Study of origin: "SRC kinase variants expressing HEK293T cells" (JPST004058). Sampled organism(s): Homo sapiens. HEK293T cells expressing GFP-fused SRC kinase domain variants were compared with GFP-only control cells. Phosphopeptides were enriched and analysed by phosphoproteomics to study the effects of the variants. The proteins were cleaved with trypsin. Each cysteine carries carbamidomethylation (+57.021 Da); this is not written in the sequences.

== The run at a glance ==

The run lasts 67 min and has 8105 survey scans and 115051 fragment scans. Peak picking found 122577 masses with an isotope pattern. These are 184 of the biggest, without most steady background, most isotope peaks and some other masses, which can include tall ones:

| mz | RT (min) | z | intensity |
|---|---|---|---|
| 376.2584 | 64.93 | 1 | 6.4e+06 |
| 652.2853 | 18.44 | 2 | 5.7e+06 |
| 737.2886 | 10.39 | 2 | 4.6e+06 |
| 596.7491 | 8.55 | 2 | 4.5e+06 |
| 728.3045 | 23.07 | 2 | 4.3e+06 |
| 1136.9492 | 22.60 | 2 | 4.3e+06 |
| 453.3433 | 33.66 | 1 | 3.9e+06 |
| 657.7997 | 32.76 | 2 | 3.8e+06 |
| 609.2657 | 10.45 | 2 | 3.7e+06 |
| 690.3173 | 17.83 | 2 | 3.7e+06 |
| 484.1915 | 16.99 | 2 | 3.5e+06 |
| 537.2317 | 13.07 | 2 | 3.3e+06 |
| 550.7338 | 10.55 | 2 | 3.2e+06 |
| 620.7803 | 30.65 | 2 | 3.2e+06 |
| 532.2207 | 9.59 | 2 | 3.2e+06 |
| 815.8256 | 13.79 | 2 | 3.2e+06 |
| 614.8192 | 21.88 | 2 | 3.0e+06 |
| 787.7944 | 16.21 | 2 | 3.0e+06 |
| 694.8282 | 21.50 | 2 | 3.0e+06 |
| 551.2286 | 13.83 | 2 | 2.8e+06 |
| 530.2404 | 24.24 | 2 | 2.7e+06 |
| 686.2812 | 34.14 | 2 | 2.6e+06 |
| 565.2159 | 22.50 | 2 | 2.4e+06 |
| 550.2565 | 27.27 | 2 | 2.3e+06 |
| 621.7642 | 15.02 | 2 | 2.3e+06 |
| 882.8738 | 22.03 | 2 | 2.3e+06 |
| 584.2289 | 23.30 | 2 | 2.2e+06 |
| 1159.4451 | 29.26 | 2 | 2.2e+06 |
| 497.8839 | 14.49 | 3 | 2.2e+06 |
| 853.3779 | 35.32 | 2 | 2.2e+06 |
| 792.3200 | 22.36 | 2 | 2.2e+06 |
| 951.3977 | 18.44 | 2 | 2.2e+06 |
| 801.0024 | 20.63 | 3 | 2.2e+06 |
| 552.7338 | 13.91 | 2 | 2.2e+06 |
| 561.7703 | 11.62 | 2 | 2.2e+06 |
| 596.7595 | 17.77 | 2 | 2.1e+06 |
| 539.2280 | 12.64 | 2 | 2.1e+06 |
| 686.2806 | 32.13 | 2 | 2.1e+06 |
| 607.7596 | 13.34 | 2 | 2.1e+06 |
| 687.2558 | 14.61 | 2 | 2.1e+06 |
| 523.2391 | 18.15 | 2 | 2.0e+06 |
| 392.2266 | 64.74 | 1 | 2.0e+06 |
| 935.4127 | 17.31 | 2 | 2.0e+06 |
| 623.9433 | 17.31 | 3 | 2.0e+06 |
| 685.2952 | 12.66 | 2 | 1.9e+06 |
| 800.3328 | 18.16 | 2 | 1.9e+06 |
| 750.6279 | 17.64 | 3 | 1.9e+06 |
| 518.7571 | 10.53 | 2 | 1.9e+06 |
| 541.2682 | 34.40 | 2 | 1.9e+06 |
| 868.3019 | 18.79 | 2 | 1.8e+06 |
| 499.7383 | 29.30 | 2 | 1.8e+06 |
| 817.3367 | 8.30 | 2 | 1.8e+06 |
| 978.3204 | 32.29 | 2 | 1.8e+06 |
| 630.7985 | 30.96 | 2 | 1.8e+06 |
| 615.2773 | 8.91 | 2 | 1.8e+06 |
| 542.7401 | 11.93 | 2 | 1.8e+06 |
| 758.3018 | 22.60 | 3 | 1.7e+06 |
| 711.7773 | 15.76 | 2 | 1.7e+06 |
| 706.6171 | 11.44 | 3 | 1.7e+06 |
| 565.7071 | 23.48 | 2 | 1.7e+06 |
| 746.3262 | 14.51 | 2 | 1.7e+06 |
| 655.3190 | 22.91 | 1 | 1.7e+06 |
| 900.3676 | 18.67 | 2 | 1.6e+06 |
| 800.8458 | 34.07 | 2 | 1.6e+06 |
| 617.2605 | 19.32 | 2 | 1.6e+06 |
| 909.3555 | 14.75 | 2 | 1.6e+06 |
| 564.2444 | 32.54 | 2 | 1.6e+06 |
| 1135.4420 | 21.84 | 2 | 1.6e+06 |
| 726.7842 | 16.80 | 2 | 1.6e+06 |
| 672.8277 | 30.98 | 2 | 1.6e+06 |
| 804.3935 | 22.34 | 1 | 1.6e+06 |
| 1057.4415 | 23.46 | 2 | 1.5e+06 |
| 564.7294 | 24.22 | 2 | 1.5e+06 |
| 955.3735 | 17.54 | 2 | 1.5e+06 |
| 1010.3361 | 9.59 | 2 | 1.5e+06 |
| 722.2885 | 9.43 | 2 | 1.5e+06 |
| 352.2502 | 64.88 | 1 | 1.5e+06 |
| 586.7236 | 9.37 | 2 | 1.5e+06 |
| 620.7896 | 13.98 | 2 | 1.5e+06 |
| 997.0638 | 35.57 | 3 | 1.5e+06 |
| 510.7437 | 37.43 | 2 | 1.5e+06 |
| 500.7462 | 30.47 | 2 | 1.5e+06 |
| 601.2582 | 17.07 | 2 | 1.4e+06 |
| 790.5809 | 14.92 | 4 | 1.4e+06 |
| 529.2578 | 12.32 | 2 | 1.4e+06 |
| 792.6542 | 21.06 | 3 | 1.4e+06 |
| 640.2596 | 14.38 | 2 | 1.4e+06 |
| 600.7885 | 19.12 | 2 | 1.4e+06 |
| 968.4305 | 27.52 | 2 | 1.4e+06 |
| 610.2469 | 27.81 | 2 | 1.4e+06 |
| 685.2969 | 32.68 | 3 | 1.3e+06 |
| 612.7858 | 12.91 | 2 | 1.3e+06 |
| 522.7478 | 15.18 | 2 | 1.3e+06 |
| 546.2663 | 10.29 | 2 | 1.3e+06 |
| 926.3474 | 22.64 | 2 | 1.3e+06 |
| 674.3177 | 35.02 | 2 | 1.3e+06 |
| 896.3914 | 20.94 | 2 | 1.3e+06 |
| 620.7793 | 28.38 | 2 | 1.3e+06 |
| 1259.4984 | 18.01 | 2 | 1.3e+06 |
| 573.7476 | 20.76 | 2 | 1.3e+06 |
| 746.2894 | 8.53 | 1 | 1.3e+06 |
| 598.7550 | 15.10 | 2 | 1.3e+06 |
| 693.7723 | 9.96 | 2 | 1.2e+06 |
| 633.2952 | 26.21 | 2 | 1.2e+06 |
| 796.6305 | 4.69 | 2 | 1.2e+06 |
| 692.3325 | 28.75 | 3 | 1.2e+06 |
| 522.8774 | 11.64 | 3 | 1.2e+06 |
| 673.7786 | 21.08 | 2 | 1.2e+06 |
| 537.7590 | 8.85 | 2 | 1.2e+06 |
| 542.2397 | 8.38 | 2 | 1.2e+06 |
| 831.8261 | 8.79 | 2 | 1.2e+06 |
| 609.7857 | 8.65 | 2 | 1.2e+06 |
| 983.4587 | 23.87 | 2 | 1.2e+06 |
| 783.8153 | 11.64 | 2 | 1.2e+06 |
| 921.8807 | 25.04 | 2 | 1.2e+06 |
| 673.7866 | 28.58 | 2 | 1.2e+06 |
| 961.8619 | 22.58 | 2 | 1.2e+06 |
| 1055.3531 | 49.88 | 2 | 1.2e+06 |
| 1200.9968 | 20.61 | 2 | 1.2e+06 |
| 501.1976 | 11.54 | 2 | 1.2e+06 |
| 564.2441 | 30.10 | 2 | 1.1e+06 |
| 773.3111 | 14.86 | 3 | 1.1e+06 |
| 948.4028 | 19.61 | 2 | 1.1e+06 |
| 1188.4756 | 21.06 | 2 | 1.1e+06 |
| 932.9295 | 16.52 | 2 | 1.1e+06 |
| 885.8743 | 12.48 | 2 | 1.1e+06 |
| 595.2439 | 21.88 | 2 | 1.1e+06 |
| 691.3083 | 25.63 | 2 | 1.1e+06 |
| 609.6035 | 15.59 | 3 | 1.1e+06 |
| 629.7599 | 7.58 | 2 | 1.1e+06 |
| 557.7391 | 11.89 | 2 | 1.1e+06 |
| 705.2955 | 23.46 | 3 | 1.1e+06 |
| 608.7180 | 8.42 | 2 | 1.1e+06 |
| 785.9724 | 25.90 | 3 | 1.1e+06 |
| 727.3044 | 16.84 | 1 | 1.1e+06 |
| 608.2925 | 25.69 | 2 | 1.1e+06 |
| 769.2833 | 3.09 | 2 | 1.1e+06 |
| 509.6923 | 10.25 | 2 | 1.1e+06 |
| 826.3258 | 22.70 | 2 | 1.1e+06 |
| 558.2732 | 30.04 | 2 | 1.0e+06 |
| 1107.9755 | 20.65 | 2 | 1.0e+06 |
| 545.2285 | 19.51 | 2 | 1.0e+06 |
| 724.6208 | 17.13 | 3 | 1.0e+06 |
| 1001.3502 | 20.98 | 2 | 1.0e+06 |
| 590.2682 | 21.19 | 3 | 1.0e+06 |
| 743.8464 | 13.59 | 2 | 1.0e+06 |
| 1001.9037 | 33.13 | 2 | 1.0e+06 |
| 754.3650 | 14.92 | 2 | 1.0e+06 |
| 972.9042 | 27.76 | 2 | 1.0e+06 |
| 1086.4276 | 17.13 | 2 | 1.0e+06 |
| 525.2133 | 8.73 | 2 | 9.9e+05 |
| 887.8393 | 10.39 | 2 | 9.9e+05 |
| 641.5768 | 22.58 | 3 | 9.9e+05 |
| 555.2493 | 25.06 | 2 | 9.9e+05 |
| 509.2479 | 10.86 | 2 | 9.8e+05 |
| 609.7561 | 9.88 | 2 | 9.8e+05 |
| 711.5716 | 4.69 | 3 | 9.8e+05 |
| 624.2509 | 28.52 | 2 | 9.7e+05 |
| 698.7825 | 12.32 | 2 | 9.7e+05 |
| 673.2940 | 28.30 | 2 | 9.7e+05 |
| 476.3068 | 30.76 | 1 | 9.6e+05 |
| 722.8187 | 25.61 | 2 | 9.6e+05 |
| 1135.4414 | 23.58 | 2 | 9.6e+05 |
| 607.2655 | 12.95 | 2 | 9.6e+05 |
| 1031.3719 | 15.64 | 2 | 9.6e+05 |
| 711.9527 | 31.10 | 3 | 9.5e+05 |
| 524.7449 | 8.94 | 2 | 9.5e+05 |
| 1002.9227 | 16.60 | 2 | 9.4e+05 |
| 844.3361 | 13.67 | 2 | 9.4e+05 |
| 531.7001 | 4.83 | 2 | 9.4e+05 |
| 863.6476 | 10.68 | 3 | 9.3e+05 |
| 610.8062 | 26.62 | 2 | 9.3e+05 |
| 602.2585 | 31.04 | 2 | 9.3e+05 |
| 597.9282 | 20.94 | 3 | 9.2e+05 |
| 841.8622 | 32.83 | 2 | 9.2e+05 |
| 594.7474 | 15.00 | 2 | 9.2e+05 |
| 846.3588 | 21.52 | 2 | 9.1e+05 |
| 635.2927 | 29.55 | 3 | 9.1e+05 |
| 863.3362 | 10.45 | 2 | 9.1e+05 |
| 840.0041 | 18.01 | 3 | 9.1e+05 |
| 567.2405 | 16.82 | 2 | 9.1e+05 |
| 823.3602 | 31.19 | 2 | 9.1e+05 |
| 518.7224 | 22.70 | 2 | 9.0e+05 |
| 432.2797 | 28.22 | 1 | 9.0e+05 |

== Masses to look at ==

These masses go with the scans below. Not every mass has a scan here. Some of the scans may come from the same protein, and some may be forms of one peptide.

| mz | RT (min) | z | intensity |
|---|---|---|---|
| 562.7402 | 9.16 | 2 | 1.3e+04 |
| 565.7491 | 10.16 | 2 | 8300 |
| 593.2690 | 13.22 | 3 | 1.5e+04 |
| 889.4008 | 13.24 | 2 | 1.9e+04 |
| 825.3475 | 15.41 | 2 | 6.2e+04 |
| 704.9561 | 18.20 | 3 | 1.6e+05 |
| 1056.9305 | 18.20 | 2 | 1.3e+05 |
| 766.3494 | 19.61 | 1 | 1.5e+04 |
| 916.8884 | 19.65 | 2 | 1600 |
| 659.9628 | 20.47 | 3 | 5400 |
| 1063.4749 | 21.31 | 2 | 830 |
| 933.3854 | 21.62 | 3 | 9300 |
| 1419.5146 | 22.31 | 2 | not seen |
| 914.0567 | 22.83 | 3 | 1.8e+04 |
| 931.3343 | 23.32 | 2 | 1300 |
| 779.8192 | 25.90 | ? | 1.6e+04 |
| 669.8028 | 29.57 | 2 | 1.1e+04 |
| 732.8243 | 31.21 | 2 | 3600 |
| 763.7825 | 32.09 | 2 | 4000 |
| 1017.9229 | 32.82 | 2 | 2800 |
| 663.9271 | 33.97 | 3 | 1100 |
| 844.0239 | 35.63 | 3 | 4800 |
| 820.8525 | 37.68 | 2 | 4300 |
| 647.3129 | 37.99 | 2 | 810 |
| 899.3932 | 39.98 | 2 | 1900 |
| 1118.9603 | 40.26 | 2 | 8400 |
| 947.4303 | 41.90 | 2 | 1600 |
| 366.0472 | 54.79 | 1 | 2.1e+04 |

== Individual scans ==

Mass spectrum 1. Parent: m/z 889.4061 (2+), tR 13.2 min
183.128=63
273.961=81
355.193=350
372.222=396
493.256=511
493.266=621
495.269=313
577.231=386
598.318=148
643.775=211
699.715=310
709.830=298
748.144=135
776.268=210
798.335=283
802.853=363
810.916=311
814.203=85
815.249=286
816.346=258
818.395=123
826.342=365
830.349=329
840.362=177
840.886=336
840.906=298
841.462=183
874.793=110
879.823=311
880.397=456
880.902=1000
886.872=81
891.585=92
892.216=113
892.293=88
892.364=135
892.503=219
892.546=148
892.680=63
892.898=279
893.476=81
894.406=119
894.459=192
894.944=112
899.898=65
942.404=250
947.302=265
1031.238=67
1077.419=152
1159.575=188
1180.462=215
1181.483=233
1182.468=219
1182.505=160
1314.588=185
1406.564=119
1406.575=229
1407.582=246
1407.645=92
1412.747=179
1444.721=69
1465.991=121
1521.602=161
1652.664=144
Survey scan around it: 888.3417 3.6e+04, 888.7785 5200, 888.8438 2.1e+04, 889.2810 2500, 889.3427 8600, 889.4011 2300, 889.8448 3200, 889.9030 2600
Ion assignments: {"b3-17": 355.193, "b3": 372.222, "y5": 493.266, "b5": 598.318, "b14^2": 816.346, "y8-18": 818.395, "p-18^2": 880.397, "p-17^2": 880.902, "b7": 942.404, "y10": 1180.462, "y12": 1406.575, "y12+i": 1407.582, "y13": 1521.602}
Putative IDs:
1) KKDPETY[+79.9663]EVDSGTTK: fairly confident
Protein: DNA-directed RNA polymerase I subunit RPA43 (POLR1F, Q3B726)

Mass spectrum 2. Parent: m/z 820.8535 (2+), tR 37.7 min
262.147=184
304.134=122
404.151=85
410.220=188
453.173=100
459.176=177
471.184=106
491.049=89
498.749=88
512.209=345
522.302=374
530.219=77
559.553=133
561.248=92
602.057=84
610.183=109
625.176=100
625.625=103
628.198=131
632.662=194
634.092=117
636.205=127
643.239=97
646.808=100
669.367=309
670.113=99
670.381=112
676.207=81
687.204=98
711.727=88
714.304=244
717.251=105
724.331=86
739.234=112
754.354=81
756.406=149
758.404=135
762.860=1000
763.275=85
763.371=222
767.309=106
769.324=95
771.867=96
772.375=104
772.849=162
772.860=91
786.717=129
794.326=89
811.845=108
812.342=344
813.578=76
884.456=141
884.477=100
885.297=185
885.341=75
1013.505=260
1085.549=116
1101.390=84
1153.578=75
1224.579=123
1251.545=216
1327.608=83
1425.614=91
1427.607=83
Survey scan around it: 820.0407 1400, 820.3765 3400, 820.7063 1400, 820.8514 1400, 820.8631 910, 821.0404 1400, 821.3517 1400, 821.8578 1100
Ion assignments: {"y2": 262.147, "b5-98": 459.176, "y8-17^2": 498.749, "y4": 522.302, "b6-98": 530.219, "b6-18": 610.183, "b6": 628.198, "y5": 669.367, "b7-18": 739.234, "y6": 756.406, "p-98^2": 771.867, "p-98^2+i": 772.375, "p-18^2": 811.845, "p-17^2": 812.342, "y7": 884.456, "b8": 885.297, "y8": 1013.505, "b10-18": 1101.390, "y10-98": 1153.578, "y10": 1251.545, "y12-98": 1327.608, "y12": 1425.614}
Putative IDs:
1) SQSSS[+79.9663]AEQSFLFSR: leaning
2) SQSS[+79.9663]SAEQSFLFSR: doubtful
3) SQS[+79.9663]SSAEQSFLFSR: doubtful
Protein: Mitotic spindle assembly checkpoint protein MAD1 (MAD1L1, Q9Y6D9)

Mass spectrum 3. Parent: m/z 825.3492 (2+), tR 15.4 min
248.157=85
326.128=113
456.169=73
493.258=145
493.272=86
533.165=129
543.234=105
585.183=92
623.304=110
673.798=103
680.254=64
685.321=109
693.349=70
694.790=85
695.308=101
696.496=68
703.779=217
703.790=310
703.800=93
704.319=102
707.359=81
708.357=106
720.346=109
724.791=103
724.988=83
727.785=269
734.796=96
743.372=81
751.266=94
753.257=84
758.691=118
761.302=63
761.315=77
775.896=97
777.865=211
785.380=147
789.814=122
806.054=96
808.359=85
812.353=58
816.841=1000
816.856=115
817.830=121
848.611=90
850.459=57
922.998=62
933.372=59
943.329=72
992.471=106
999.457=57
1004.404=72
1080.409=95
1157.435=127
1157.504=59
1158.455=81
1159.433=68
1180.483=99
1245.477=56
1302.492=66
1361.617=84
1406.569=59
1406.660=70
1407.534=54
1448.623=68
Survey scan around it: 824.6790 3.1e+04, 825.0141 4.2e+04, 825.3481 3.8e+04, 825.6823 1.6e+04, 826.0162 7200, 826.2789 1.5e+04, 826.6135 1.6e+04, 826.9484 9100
Compared with scan 1, the neutral mass is about 128.11 Da lighter. The peaks in common include that scan's y5, y10 and y12.
Ion assignments: {"y2": 248.157, "y5": 493.258, "y12-18^2": 694.790, "y12^2": 703.790, "y7": 707.359, "y13^2": 761.302, "p-17^2": 816.841, "b7": 943.329, "b9": 1157.435, "y10": 1180.483, "y12": 1406.569}
Putative IDs:
1) KDPETY[+79.9663]EVDSGTTK: fairly confident
2) KDPET[+79.9663]YEVDSGTTK: doubtful
Protein: DNA-directed RNA polymerase I subunit RPA43 (POLR1F, Q3B726)

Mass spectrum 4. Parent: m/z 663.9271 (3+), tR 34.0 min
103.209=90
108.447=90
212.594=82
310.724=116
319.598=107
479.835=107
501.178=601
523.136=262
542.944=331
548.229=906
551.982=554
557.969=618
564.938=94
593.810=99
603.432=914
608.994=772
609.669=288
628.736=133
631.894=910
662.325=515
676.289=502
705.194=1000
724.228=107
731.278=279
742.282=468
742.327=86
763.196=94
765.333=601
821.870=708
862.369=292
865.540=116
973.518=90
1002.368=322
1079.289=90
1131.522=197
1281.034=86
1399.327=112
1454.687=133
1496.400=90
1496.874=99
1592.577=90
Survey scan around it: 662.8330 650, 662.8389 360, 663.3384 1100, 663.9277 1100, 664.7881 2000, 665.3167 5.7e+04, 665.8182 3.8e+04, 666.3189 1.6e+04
Ion assignments: {"y4": 548.229, "y5": 676.289, "b5": 724.228, "y6": 862.369}
Putative IDs:
1) DIHDY[+79.9663]EFQWQEDER: fairly confident
Protein: Zinc finger protein 761 (ZNF761, Q86XN6)

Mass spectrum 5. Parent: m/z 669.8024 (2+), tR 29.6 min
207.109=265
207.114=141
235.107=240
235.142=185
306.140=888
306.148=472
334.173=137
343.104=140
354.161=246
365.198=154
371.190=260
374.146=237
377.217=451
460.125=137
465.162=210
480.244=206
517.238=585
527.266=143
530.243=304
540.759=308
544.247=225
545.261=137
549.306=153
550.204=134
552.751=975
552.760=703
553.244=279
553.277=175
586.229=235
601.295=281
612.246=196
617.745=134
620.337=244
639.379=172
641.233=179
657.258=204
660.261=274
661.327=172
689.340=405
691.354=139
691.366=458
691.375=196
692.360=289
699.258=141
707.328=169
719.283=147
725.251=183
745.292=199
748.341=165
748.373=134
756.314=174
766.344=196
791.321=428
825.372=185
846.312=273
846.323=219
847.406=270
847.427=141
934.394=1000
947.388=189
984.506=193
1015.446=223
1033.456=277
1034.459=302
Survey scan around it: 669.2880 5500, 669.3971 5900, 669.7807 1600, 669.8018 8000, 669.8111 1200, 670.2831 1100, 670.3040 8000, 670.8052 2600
Ion assignments: {"a2": 207.114, "b2": 235.107, "b3": 306.148, "y9^2": 517.238, "y10-17^2": 544.247, "y10^2": 552.751, "y6": 620.337, "y7": 691.366, "b6": 719.283, "y8": 934.394, "y9-18": 1015.446, "y9": 1033.456, "y9+i": 1034.459}
Putative IDs:
1) SFAVY[+79.9663]AATATEK: fairly confident
Protein: Pleckstrin homology domain-containing family F member 2 (PLEKHF2, Q9H8W4)

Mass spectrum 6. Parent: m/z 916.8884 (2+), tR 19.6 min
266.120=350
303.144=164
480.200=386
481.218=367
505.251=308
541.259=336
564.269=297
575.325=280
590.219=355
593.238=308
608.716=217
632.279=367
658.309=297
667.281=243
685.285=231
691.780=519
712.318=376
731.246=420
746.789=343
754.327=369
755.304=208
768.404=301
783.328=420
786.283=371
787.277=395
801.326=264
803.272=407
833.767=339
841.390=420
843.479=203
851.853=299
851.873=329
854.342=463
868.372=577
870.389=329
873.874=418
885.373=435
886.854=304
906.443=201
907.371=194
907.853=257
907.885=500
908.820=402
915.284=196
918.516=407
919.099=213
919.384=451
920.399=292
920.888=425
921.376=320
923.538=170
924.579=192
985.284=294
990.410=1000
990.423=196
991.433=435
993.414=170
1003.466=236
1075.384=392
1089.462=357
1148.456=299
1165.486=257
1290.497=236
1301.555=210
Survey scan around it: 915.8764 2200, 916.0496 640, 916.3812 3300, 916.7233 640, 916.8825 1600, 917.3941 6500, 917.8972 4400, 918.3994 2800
Ion assignments: {"b3": 266.120, "b5": 481.218, "y4": 632.279, "b7": 667.281, "y13^2": 783.328, "y14^2": 851.853, "p-17^2": 907.371, "b10-18": 920.399, "b10-17": 921.376, "y7": 990.410}
Putative IDs:
1) GAHSQGESSPCTY[+79.9663]ITR at M+2: doubtful
Protein: Histone-lysine N-methyltransferase KMT5B (KMT5B, Q4FZB7), if the peptide is right

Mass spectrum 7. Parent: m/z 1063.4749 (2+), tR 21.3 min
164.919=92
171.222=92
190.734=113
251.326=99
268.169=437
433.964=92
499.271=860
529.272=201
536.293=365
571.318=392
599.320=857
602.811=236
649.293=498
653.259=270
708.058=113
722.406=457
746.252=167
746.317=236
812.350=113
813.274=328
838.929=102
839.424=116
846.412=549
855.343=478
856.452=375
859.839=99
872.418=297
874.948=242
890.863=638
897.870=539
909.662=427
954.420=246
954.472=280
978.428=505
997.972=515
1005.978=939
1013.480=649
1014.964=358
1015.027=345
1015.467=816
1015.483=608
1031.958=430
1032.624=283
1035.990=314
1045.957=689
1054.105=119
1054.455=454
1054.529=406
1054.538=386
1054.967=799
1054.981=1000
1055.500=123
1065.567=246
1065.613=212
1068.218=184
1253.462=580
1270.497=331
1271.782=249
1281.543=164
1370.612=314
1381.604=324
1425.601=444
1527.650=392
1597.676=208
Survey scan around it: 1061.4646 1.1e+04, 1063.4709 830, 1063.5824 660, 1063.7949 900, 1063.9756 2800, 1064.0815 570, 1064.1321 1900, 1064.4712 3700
Ion assignments: {"y5": 529.272, "a6": 571.318, "b6": 599.320, "b9-17": 839.424, "b9": 856.452, "y18^2": 978.428, "p-18^2": 1054.455, "b11-17": 1054.529, "p-17^2": 1054.967, "y11-17": 1253.462, "y11": 1270.497, "y14": 1527.650, "b15": 1597.676}
Putative IDs:
1) GIQQATTGVSQETS[+79.9663]ENPGNK: tentative
2) GIQQATTGVSQET[+79.9663]SENPGNK: doubtful
Protein: Glucocorticoid receptor (NR3C1, P04150), if the peptide is right

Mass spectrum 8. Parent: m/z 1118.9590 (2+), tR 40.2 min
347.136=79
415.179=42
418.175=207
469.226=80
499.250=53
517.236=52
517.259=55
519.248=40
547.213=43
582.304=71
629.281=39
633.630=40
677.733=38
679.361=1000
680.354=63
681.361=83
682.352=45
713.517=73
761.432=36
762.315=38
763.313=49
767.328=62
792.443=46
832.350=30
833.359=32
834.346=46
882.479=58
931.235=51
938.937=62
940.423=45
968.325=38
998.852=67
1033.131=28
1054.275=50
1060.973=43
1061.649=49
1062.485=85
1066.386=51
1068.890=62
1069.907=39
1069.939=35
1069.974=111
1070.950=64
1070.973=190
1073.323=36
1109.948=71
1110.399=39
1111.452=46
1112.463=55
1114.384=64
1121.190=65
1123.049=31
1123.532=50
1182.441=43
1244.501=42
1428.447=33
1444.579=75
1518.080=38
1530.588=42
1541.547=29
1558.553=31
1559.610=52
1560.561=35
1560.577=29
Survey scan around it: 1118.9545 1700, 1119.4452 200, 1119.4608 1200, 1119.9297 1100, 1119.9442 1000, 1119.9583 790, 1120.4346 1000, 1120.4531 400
Ion assignments: {"b3": 347.136, "AVED internal": 415.179, "b4": 418.175, "y3": 469.226, "b5": 517.236, "y4": 582.304, "y5": 679.361, "y6": 792.443, "b8": 832.350, "b8+i": 833.359, "p-98^2": 1069.974, "p-18^2": 1109.948, "b10": 1114.384, "y9": 1123.532, "b13-17": 1428.447, "b14-17": 1541.547, "b14": 1558.553}
Putative IDs:
1) MNTAVEDAS[+79.9663]DDESIPIMYR: leaning
2) MNTAVEDASDDES[+79.9663]IPIMYR: doubtful
Protein: ZZ-type zinc finger-containing protein 3 (ZZZ3, Q8IYH5)

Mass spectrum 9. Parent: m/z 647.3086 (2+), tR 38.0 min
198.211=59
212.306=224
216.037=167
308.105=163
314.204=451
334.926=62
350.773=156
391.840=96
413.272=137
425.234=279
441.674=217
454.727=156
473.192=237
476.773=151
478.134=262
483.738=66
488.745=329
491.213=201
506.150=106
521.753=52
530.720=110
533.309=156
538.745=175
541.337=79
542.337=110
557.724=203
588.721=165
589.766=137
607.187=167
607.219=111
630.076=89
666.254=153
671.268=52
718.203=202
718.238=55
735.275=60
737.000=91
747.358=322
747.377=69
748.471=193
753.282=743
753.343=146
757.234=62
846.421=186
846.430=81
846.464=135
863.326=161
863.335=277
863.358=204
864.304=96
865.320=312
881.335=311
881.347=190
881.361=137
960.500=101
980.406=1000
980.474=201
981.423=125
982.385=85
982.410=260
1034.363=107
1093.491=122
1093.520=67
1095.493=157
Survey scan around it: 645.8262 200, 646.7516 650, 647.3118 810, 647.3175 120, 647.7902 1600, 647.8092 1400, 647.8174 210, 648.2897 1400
Ion assignments: {"b3": 314.204, "b4": 413.272, "SY[+79.9663]F internal": 478.134, "y8-17^2": 538.745, "b5": 541.337, "y4": 666.254, "y5-18": 735.275, "y5": 753.282, "y6-18": 863.335, "y6-17": 864.304, "y6": 881.347, "y7": 980.406, "y8": 1093.491}
Putative IDs:
1) SLLVQSY[+79.9663]FEK: confident
Protein: Zinc finger protein 100 (ZNF100, Q8IYN0)

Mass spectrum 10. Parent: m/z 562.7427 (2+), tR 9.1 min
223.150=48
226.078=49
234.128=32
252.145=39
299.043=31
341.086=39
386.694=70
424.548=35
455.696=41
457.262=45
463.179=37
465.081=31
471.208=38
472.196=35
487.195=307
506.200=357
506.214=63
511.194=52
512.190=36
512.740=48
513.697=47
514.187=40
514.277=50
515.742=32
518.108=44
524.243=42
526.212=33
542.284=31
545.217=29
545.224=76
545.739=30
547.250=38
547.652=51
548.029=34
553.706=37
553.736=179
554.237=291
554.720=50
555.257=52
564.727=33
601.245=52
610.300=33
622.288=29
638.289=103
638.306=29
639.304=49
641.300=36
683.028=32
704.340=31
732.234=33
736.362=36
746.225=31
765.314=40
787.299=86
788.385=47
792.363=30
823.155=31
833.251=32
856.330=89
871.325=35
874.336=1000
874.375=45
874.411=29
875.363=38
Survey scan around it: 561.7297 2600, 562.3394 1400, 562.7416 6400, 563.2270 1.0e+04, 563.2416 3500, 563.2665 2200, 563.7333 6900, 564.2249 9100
Ion assignments: {"y3": 487.195, "y8^2": 506.200, "b5": 524.243, "p-18^2": 553.736, "y4": 601.245, "b6": 638.289, "y6": 787.299, "y7-18": 856.330, "y7": 874.336}
Putative IDs:
1) LHSGENPY[+79.9663]K: leaning
2) IHSGENPY[+79.9663]K: doubtful
Protein: Zinc finger protein 761 (ZNF761, Q86XN6) (or a close relative)

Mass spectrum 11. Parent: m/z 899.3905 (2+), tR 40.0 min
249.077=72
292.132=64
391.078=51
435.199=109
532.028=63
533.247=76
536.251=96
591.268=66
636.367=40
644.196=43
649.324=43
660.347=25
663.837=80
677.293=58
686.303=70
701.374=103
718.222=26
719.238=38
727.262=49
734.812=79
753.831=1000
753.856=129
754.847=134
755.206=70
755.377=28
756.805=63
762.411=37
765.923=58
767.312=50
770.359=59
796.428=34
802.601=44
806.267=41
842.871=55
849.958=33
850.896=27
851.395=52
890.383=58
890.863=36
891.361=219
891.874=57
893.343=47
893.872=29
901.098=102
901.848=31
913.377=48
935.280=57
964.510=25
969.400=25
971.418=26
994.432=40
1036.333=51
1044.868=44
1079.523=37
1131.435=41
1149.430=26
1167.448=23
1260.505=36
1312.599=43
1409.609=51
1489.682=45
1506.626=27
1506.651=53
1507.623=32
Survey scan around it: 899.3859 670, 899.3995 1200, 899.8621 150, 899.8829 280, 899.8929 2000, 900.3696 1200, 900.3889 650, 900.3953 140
Ion assignments: {"b2": 292.132, "y3": 435.199, "y4": 536.251, "PSY[+79.9663]DT internal": 644.196, "y5": 649.324, "b5": 719.238, "y12^2": 753.831, "y6": 762.411, "p-18^2": 890.383, "p-17^2": 890.863, "y8": 964.510, "y9": 1079.523, "b9-18": 1131.435, "b9": 1149.430, "y11": 1409.609, "y12": 1506.651}
Putative IDs:
1) YQPSY[+79.9663]DTTILTEMR: confident
Protein: Upstream-binding protein 1 (UBP1, Q9NZI7)

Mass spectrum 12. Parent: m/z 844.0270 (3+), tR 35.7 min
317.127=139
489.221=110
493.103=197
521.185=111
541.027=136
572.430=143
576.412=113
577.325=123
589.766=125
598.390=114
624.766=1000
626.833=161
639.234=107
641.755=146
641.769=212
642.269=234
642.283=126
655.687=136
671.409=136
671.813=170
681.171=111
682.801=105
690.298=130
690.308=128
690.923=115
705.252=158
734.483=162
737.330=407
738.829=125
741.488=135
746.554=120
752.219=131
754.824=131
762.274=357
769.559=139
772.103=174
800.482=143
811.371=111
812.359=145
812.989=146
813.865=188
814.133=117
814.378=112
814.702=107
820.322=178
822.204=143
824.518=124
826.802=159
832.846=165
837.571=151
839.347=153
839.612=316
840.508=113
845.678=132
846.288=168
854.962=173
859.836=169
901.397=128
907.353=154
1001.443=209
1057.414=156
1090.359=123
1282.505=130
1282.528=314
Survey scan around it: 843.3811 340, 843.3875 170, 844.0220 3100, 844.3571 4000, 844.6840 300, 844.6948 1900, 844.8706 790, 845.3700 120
Ion assignments: {"b4": 489.221, "y10^2": 624.766, "b10^2": 641.769, "b10^2+i": 642.269, "b11^2": 690.298, "y12^2": 737.330, "b12^2": 738.829, "p-98^3": 811.371, "b13^2": 812.359, "b7": 814.378, "y6": 820.322, "y7": 907.353, "b8": 1057.414, "b10": 1282.528}
Putative IDs:
1) DVHHEPVY[+79.9663]PQPPFSY[+79.9663]SDLSR: fairly confident
Protein: DNA polymerase alpha subunit B (POLA2, Q14181)

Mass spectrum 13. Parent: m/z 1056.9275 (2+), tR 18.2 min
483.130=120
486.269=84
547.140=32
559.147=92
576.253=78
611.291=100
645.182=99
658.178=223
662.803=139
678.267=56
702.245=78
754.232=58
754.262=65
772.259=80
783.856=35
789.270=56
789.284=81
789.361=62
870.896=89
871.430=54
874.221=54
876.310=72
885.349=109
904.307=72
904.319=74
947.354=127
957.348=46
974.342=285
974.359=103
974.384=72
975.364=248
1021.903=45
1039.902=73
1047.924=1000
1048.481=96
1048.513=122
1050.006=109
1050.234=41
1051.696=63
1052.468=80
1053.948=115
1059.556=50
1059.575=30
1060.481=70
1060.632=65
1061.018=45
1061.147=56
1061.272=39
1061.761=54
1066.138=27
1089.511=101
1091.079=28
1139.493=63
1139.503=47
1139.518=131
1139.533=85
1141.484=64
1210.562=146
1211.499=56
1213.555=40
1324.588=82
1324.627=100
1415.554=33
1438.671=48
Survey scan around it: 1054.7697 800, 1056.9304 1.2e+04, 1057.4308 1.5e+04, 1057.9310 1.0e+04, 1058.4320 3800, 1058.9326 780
Ion assignments: {"b4": 547.140, "y5": 611.291, "b5-18": 658.178, "y12^2": 662.803, "y14^2": 783.856, "b6": 789.270, "y16^2": 870.896, "b8": 974.342, "p-18^2": 1047.924, "y10": 1139.503, "y11": 1210.562, "y12": 1324.588, "b12": 1415.554}
Putative IDs:
1) EY[+79.9663]SSELNAPSQESDSHPR: fairly confident
Protein: RNA-binding protein 25 (RBM25, P49756)

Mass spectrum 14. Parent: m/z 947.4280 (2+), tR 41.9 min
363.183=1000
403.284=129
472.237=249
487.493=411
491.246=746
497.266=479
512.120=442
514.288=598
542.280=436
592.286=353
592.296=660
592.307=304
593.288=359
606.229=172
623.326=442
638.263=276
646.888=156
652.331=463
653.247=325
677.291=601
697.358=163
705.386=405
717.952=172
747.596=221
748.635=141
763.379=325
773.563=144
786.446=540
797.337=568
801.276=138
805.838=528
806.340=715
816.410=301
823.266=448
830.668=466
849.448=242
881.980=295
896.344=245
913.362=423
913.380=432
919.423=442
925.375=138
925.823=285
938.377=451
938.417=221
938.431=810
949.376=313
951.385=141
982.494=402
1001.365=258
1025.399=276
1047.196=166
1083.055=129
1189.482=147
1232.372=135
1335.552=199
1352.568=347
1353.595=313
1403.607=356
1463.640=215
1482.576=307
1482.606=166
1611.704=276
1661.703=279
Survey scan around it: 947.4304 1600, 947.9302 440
Ion assignments: {"y3": 363.183, "ELTQ internal": 472.237, "y4": 491.246, "a5": 514.288, "b5": 542.280, "y5": 592.296, "b6-18": 652.331, "y6": 705.386, "y12-17^2": 797.337, "y12^2": 805.838, "y12^2+i": 806.340, "y7-18": 816.410, "b7-17": 896.344, "b7": 913.362, "p-18^2": 938.431, "b9": 1189.482, "y10-17": 1335.552, "y10": 1352.568, "b11": 1403.607}
Putative IDs:
1) GLLEEQY[+79.9663]FELTQESK: confident
Protein: Rho-associated protein kinase 1 (ROCK1, Q13464)

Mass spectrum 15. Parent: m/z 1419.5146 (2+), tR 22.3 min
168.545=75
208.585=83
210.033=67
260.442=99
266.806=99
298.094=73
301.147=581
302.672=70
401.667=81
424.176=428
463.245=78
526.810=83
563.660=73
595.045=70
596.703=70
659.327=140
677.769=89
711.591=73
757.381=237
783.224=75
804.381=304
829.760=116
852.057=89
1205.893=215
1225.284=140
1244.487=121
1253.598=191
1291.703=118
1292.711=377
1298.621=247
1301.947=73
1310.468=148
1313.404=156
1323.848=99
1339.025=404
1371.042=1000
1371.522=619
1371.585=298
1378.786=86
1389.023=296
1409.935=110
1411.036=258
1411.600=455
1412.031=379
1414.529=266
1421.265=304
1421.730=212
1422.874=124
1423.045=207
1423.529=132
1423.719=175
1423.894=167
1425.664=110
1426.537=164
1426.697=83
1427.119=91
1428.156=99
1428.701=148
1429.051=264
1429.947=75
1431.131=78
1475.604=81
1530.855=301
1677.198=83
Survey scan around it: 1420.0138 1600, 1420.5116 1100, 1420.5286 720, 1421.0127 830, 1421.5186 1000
Ion assignments: nothing assigned
Putative IDs: not identified

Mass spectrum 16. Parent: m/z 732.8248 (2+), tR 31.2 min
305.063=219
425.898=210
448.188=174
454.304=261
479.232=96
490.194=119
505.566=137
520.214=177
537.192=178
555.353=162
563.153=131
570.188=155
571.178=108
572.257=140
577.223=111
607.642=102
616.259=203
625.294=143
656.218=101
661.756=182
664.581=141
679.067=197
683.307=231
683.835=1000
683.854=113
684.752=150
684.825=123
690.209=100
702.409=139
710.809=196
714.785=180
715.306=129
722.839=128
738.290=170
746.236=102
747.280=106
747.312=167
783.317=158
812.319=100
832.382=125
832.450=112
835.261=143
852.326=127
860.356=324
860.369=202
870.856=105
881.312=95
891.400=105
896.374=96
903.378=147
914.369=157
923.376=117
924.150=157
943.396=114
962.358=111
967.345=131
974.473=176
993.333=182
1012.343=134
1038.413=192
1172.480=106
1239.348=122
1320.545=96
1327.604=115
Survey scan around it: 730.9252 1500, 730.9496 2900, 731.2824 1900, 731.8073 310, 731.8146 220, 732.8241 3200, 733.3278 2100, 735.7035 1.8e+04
Ion assignments: {"b2": 305.063, "y4": 454.304, "y5": 555.353, "b4": 563.153, "p-98^2": 683.835, "y6": 702.409, "b7-98": 812.319, "b8-18": 993.333, "y11": 1327.604}
Putative IDs:
1) HS[+79.9663]EEAEFTPPLK: confident
Protein: DNA-directed RNA polymerase I subunit RPA43 (POLR1F, Q3B726)

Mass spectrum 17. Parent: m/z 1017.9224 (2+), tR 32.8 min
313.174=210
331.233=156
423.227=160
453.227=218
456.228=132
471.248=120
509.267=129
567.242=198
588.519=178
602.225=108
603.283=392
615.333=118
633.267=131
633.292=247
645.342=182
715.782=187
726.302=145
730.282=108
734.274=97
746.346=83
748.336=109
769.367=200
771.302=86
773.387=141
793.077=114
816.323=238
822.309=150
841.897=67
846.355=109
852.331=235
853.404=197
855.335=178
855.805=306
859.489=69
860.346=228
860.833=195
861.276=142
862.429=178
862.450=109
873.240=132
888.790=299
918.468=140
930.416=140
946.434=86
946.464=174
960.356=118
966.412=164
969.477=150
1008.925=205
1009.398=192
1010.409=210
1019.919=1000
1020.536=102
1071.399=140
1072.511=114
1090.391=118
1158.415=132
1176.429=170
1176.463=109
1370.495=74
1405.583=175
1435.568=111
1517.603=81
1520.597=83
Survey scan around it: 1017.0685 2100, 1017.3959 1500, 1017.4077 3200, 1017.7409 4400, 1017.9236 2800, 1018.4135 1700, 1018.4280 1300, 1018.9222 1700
Ion assignments: {"y4-18": 456.228, "y5": 603.283, "y14^2": 860.346, "y7": 960.356, "p-18^2": 1008.925, "p-17^2": 1009.398, "y8-18": 1071.399, "y9-18": 1158.415, "y9": 1176.429, "y12": 1517.603}
Putative IDs:
1) ALMAMNNLSENY[+79.9663]ENQGR: fairly confident
2) ALMAMNNLS[+79.9663]ENYENQGR: doubtful
Protein: Armadillo repeat-containing X-linked protein 2 (ARMCX2, Q7L311)

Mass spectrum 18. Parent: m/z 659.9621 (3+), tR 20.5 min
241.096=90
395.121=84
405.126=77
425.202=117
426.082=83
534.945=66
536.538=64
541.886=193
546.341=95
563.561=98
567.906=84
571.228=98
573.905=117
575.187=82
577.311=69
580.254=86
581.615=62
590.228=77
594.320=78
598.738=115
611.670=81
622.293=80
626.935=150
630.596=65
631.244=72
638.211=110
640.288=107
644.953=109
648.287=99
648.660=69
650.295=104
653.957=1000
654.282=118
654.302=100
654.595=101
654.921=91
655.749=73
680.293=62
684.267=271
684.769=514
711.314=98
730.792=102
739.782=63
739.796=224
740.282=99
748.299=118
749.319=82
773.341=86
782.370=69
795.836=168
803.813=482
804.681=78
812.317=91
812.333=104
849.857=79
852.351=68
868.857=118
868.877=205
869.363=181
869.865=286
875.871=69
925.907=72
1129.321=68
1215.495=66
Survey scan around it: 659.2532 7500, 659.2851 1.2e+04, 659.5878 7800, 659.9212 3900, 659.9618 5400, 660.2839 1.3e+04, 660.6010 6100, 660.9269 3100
Ion assignments: {"y3": 425.202, "y12^3": 541.886, "b5-17": 594.320, "p-18^3": 653.957, "p-17^3": 654.282, "y9^2": 655.749, "y10^2": 684.267, "b11-18^2": 711.314, "y11-17^2": 739.782, "y11-17^2+i": 740.282, "y11^2": 748.299, "y12-17^2": 803.813, "y12^2": 812.333, "b13-18^2": 849.857, "y13^2": 868.877}
Putative IDs:
1) QLIQQGDY[+79.9663]RQENYDK: leaning
2) QLIQQGDYRQENY[+79.9663]DK: doubtful
Protein: Progesterone-induced-blocking factor 1 (PIBF1, Q8WXW3)

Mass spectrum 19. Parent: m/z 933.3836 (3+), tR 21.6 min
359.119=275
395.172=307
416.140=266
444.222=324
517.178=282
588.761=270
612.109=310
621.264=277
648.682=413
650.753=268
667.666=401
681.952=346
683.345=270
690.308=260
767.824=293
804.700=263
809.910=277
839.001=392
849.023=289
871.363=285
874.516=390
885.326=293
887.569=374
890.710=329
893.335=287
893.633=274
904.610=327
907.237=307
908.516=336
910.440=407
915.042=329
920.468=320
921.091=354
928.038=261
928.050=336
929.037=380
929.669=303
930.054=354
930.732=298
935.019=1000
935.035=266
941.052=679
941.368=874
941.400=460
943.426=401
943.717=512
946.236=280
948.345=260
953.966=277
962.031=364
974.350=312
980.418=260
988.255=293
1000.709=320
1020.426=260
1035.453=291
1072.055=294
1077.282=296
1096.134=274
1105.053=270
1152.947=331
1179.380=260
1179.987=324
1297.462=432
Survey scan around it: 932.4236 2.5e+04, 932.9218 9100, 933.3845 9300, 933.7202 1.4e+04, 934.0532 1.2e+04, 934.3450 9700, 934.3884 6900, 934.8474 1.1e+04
Ion assignments: {"b3": 395.172, "b10^2": 588.761, "b8": 980.418, "y20^2": 1152.947}
Putative IDs:
1) HQEVQDQDPVFQGSDSSGY[+79.9663]QSDHK: tentative
2) ESSPLFDDGQPWGEET[+79.9663]EDGIMHNK: doubtful
3) HQEVQDQDPVFQGSDSSGYQS[+79.9663]DHK: doubtful
4) HQEVQDQDPVFQGSDSS[+79.9663]GYQSDHK: doubtful
Protein: DNA-directed RNA polymerase I subunit RPA43 (POLR1F, Q3B726), if the peptide is right

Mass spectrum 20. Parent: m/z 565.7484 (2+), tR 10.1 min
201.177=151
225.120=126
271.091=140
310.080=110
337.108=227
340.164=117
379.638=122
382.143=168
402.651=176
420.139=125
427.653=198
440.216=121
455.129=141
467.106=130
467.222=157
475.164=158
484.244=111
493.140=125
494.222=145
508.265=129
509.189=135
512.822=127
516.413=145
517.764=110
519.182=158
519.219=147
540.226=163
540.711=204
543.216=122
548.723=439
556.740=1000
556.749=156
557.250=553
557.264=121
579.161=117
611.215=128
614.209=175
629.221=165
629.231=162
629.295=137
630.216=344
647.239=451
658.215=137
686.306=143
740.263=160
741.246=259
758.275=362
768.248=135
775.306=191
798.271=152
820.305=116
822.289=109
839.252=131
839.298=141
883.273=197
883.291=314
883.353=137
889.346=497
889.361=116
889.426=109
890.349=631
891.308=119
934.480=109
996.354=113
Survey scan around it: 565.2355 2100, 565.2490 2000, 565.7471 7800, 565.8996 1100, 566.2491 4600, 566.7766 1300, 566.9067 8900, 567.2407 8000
Ion assignments: {"b2-17": 225.120, "y5-17^2": 379.638, "b4-17": 467.222, "b4": 484.244, "y3": 519.182, "p-18^2": 556.740, "y4-18": 629.231, "y4-17": 630.216, "y4": 647.239, "y5-17": 758.275, "y5": 775.306, "y6": 889.346}
Putative IDs:
1) QLNQQY[+79.9663]EK: confident
Protein: Origin recognition complex subunit 2 (ORC2, Q13416)

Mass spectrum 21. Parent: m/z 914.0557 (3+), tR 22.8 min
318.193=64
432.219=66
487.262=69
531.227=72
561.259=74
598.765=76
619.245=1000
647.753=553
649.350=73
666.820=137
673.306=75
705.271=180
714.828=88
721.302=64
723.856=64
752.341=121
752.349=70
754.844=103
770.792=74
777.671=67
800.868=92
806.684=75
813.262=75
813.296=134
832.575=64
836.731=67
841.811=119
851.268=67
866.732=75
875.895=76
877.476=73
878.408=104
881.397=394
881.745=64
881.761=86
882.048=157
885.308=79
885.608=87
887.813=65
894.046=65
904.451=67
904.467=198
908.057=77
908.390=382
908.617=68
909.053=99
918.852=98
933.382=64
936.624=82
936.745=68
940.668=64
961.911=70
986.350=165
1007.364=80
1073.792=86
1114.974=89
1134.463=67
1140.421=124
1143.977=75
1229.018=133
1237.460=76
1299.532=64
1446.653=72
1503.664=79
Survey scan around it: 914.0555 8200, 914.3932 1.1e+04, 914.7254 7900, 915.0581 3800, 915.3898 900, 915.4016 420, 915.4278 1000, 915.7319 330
Ion assignments: {"y4": 432.219, "y5": 561.259, "y12-98^2": 598.765, "y11^2": 619.245, "y12^2": 647.753, "b8": 649.350, "y13^2": 705.271, "b17-18^2": 714.828, "b18^2": 752.341, "b19^2": 800.868, "y15^2": 813.296, "y16^2": 841.811, "p-98^3": 881.397, "b11": 904.467, "p-18^3": 908.057, "p-17^3": 908.390, "y18^2": 918.852, "y8": 986.350, "y23-18^2": 1134.463, "y10": 1140.421, "y11": 1237.460, "y27^2": 1299.532, "b17": 1446.653, "b18": 1503.664}
Putative IDs:
1) AAAAGLGHPASPGGSEDGPPGS[+79.9663]EEEDAAR: fairly confident
Protein: AT-rich interactive domain-containing protein 3A (ARID3A, Q99856)

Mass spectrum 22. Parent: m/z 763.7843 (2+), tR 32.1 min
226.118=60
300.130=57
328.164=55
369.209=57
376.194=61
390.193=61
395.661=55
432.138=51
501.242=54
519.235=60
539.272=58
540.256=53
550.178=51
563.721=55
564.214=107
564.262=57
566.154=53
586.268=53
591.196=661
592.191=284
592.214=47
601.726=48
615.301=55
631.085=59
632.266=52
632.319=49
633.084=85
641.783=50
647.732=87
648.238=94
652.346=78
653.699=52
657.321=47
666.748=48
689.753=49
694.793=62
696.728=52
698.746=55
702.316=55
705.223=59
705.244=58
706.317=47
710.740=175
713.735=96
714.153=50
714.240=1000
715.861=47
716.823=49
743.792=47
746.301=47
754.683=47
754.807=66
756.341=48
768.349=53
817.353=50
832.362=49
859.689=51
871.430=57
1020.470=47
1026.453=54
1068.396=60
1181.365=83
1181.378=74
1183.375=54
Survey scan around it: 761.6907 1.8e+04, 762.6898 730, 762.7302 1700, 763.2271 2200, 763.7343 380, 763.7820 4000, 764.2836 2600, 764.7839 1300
Ion assignments: {"b3-18": 328.164, "y8^2": 591.196, "y9^2": 647.732, "y9^2+i": 648.238, "y10-17^2": 689.753, "y8": 1181.378}
Putative IDs:
1) MTLPCMY[+79.9663]DQCK: tentative
Protein: Glucocorticoid receptor (NR3C1, P04150), if the peptide is right

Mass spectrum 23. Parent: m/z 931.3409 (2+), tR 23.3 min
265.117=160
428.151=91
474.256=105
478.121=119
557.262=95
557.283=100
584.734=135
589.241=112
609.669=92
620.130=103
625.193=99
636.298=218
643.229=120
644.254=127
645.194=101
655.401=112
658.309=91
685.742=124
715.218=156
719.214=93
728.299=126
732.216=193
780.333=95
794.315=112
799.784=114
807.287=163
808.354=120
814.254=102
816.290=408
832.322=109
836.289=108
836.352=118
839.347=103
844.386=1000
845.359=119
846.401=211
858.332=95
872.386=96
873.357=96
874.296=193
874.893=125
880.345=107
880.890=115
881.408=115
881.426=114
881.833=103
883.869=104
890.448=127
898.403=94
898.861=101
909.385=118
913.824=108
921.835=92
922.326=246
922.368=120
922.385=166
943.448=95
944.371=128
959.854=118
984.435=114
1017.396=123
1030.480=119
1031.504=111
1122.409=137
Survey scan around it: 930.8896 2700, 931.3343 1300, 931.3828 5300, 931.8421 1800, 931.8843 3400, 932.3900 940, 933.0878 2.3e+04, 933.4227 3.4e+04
Ion assignments: {"y6": 636.298, "y13-18^2": 807.287, "y13^2": 816.290, "p-18^2": 922.326, "y9": 1122.409}
Putative IDs:
1) TEFDSCDQY[+79.9663]SMAAEK: tentative
2) TEFDSCDQYS[+79.9663]MAAEK: doubtful
3) TEFDS[+79.9663]CDQYSMAAEK: doubtful
Protein: Brefeldin A-inhibited guanine nucleotide-exchange protein 3 (ARFGEF3, Q5TH69), if the peptide is right

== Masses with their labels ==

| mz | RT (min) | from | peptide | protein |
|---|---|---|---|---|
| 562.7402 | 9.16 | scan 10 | LHSGENPY[+79.9663]K (I or L uncertain) | ZNF761 (or a close relative) |
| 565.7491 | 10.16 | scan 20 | QLNQQY[+79.9663]EK | ORC2 |
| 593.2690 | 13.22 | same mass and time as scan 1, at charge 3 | KKDPETY[+79.9663]EVDSGTTK | POLR1F |
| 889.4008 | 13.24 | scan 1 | KKDPETY[+79.9663]EVDSGTTK | POLR1F |
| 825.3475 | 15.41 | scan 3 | KDPETY[+79.9663]EVDSGTTK (site uncertain) | POLR1F |
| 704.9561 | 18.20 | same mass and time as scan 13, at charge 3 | EY[+79.9663]SSELNAPSQESDSHPR | RBM25 |
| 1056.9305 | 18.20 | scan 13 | EY[+79.9663]SSELNAPSQESDSHPR | RBM25 |
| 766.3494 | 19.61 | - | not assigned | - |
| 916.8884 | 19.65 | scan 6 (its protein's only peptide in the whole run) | GAHSQGESSPCTY[+79.9663]ITR at M+2 (only a guess) | KMT5B, if the peptide is right (rests on one peptide) |
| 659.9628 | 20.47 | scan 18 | QLIQQGDY[+79.9663]RQENYDK (site uncertain) | PIBF1 |
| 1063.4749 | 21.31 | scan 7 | GIQQATTGVSQETS[+79.9663]ENPGNK (only a guess) | NR3C1, if the peptide is right |
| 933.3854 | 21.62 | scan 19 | HQEVQDQDPVFQGSDSSGY[+79.9663]QSDHK (only a guess) | POLR1F, if the peptide is right |
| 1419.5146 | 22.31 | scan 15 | not assigned | - |
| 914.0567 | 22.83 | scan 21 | AAAAGLGHPASPGGSEDGPPGS[+79.9663]EEEDAAR | ARID3A |
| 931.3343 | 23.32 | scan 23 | TEFDSCDQY[+79.9663]SMAAEK (only a guess) | ARFGEF3, if the peptide is right |
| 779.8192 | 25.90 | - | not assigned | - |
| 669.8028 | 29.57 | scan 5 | SFAVY[+79.9663]AATATEK | PLEKHF2 |
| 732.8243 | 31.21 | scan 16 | HS[+79.9663]EEAEFTPPLK | POLR1F |
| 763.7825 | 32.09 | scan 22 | MTLPCMY[+79.9663]DQCK (uncertain) | NR3C1, if the peptide is right |
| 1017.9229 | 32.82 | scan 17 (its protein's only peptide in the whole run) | ALMAMNNLSENY[+79.9663]ENQGR (site uncertain) | ARMCX2 (rests on one peptide) |
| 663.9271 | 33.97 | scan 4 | DIHDY[+79.9663]EFQWQEDER | ZNF761 |
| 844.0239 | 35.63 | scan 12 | DVHHEPVY[+79.9663]PQPPFSY[+79.9663]SDLSR | POLA2 |
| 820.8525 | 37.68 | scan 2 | SQSSS[+79.9663]AEQSFLFSR (site uncertain) | MAD1L1 |
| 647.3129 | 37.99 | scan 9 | SLLVQSY[+79.9663]FEK | ZNF100 |
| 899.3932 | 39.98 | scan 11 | YQPSY[+79.9663]DTTILTEMR | UBP1 |
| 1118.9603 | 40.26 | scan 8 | MNTAVEDAS[+79.9663]DDESIPIMYR (site uncertain) | ZZZ3 |
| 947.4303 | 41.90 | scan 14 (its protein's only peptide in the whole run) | GLLEEQY[+79.9663]FELTQESK | ROCK1 (rests on one peptide) |
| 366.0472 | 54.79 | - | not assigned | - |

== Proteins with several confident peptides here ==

- Scans 1, 3 and 16: 3 peptides of DNA-directed RNA polymerase I subunit RPA43 (POLR1F, Q3B726). These scans cover residues 232-246 and 315-326 of its 338 residues. Scan 19 may belong here too.
- Scans 4 and 10: 2 peptides of Zinc finger protein 761 (ZNF761, Q86XN6). These scans cover residues 93-106 and 571-579 of its 746 residues. 1 of the peptides could also come from a close relative.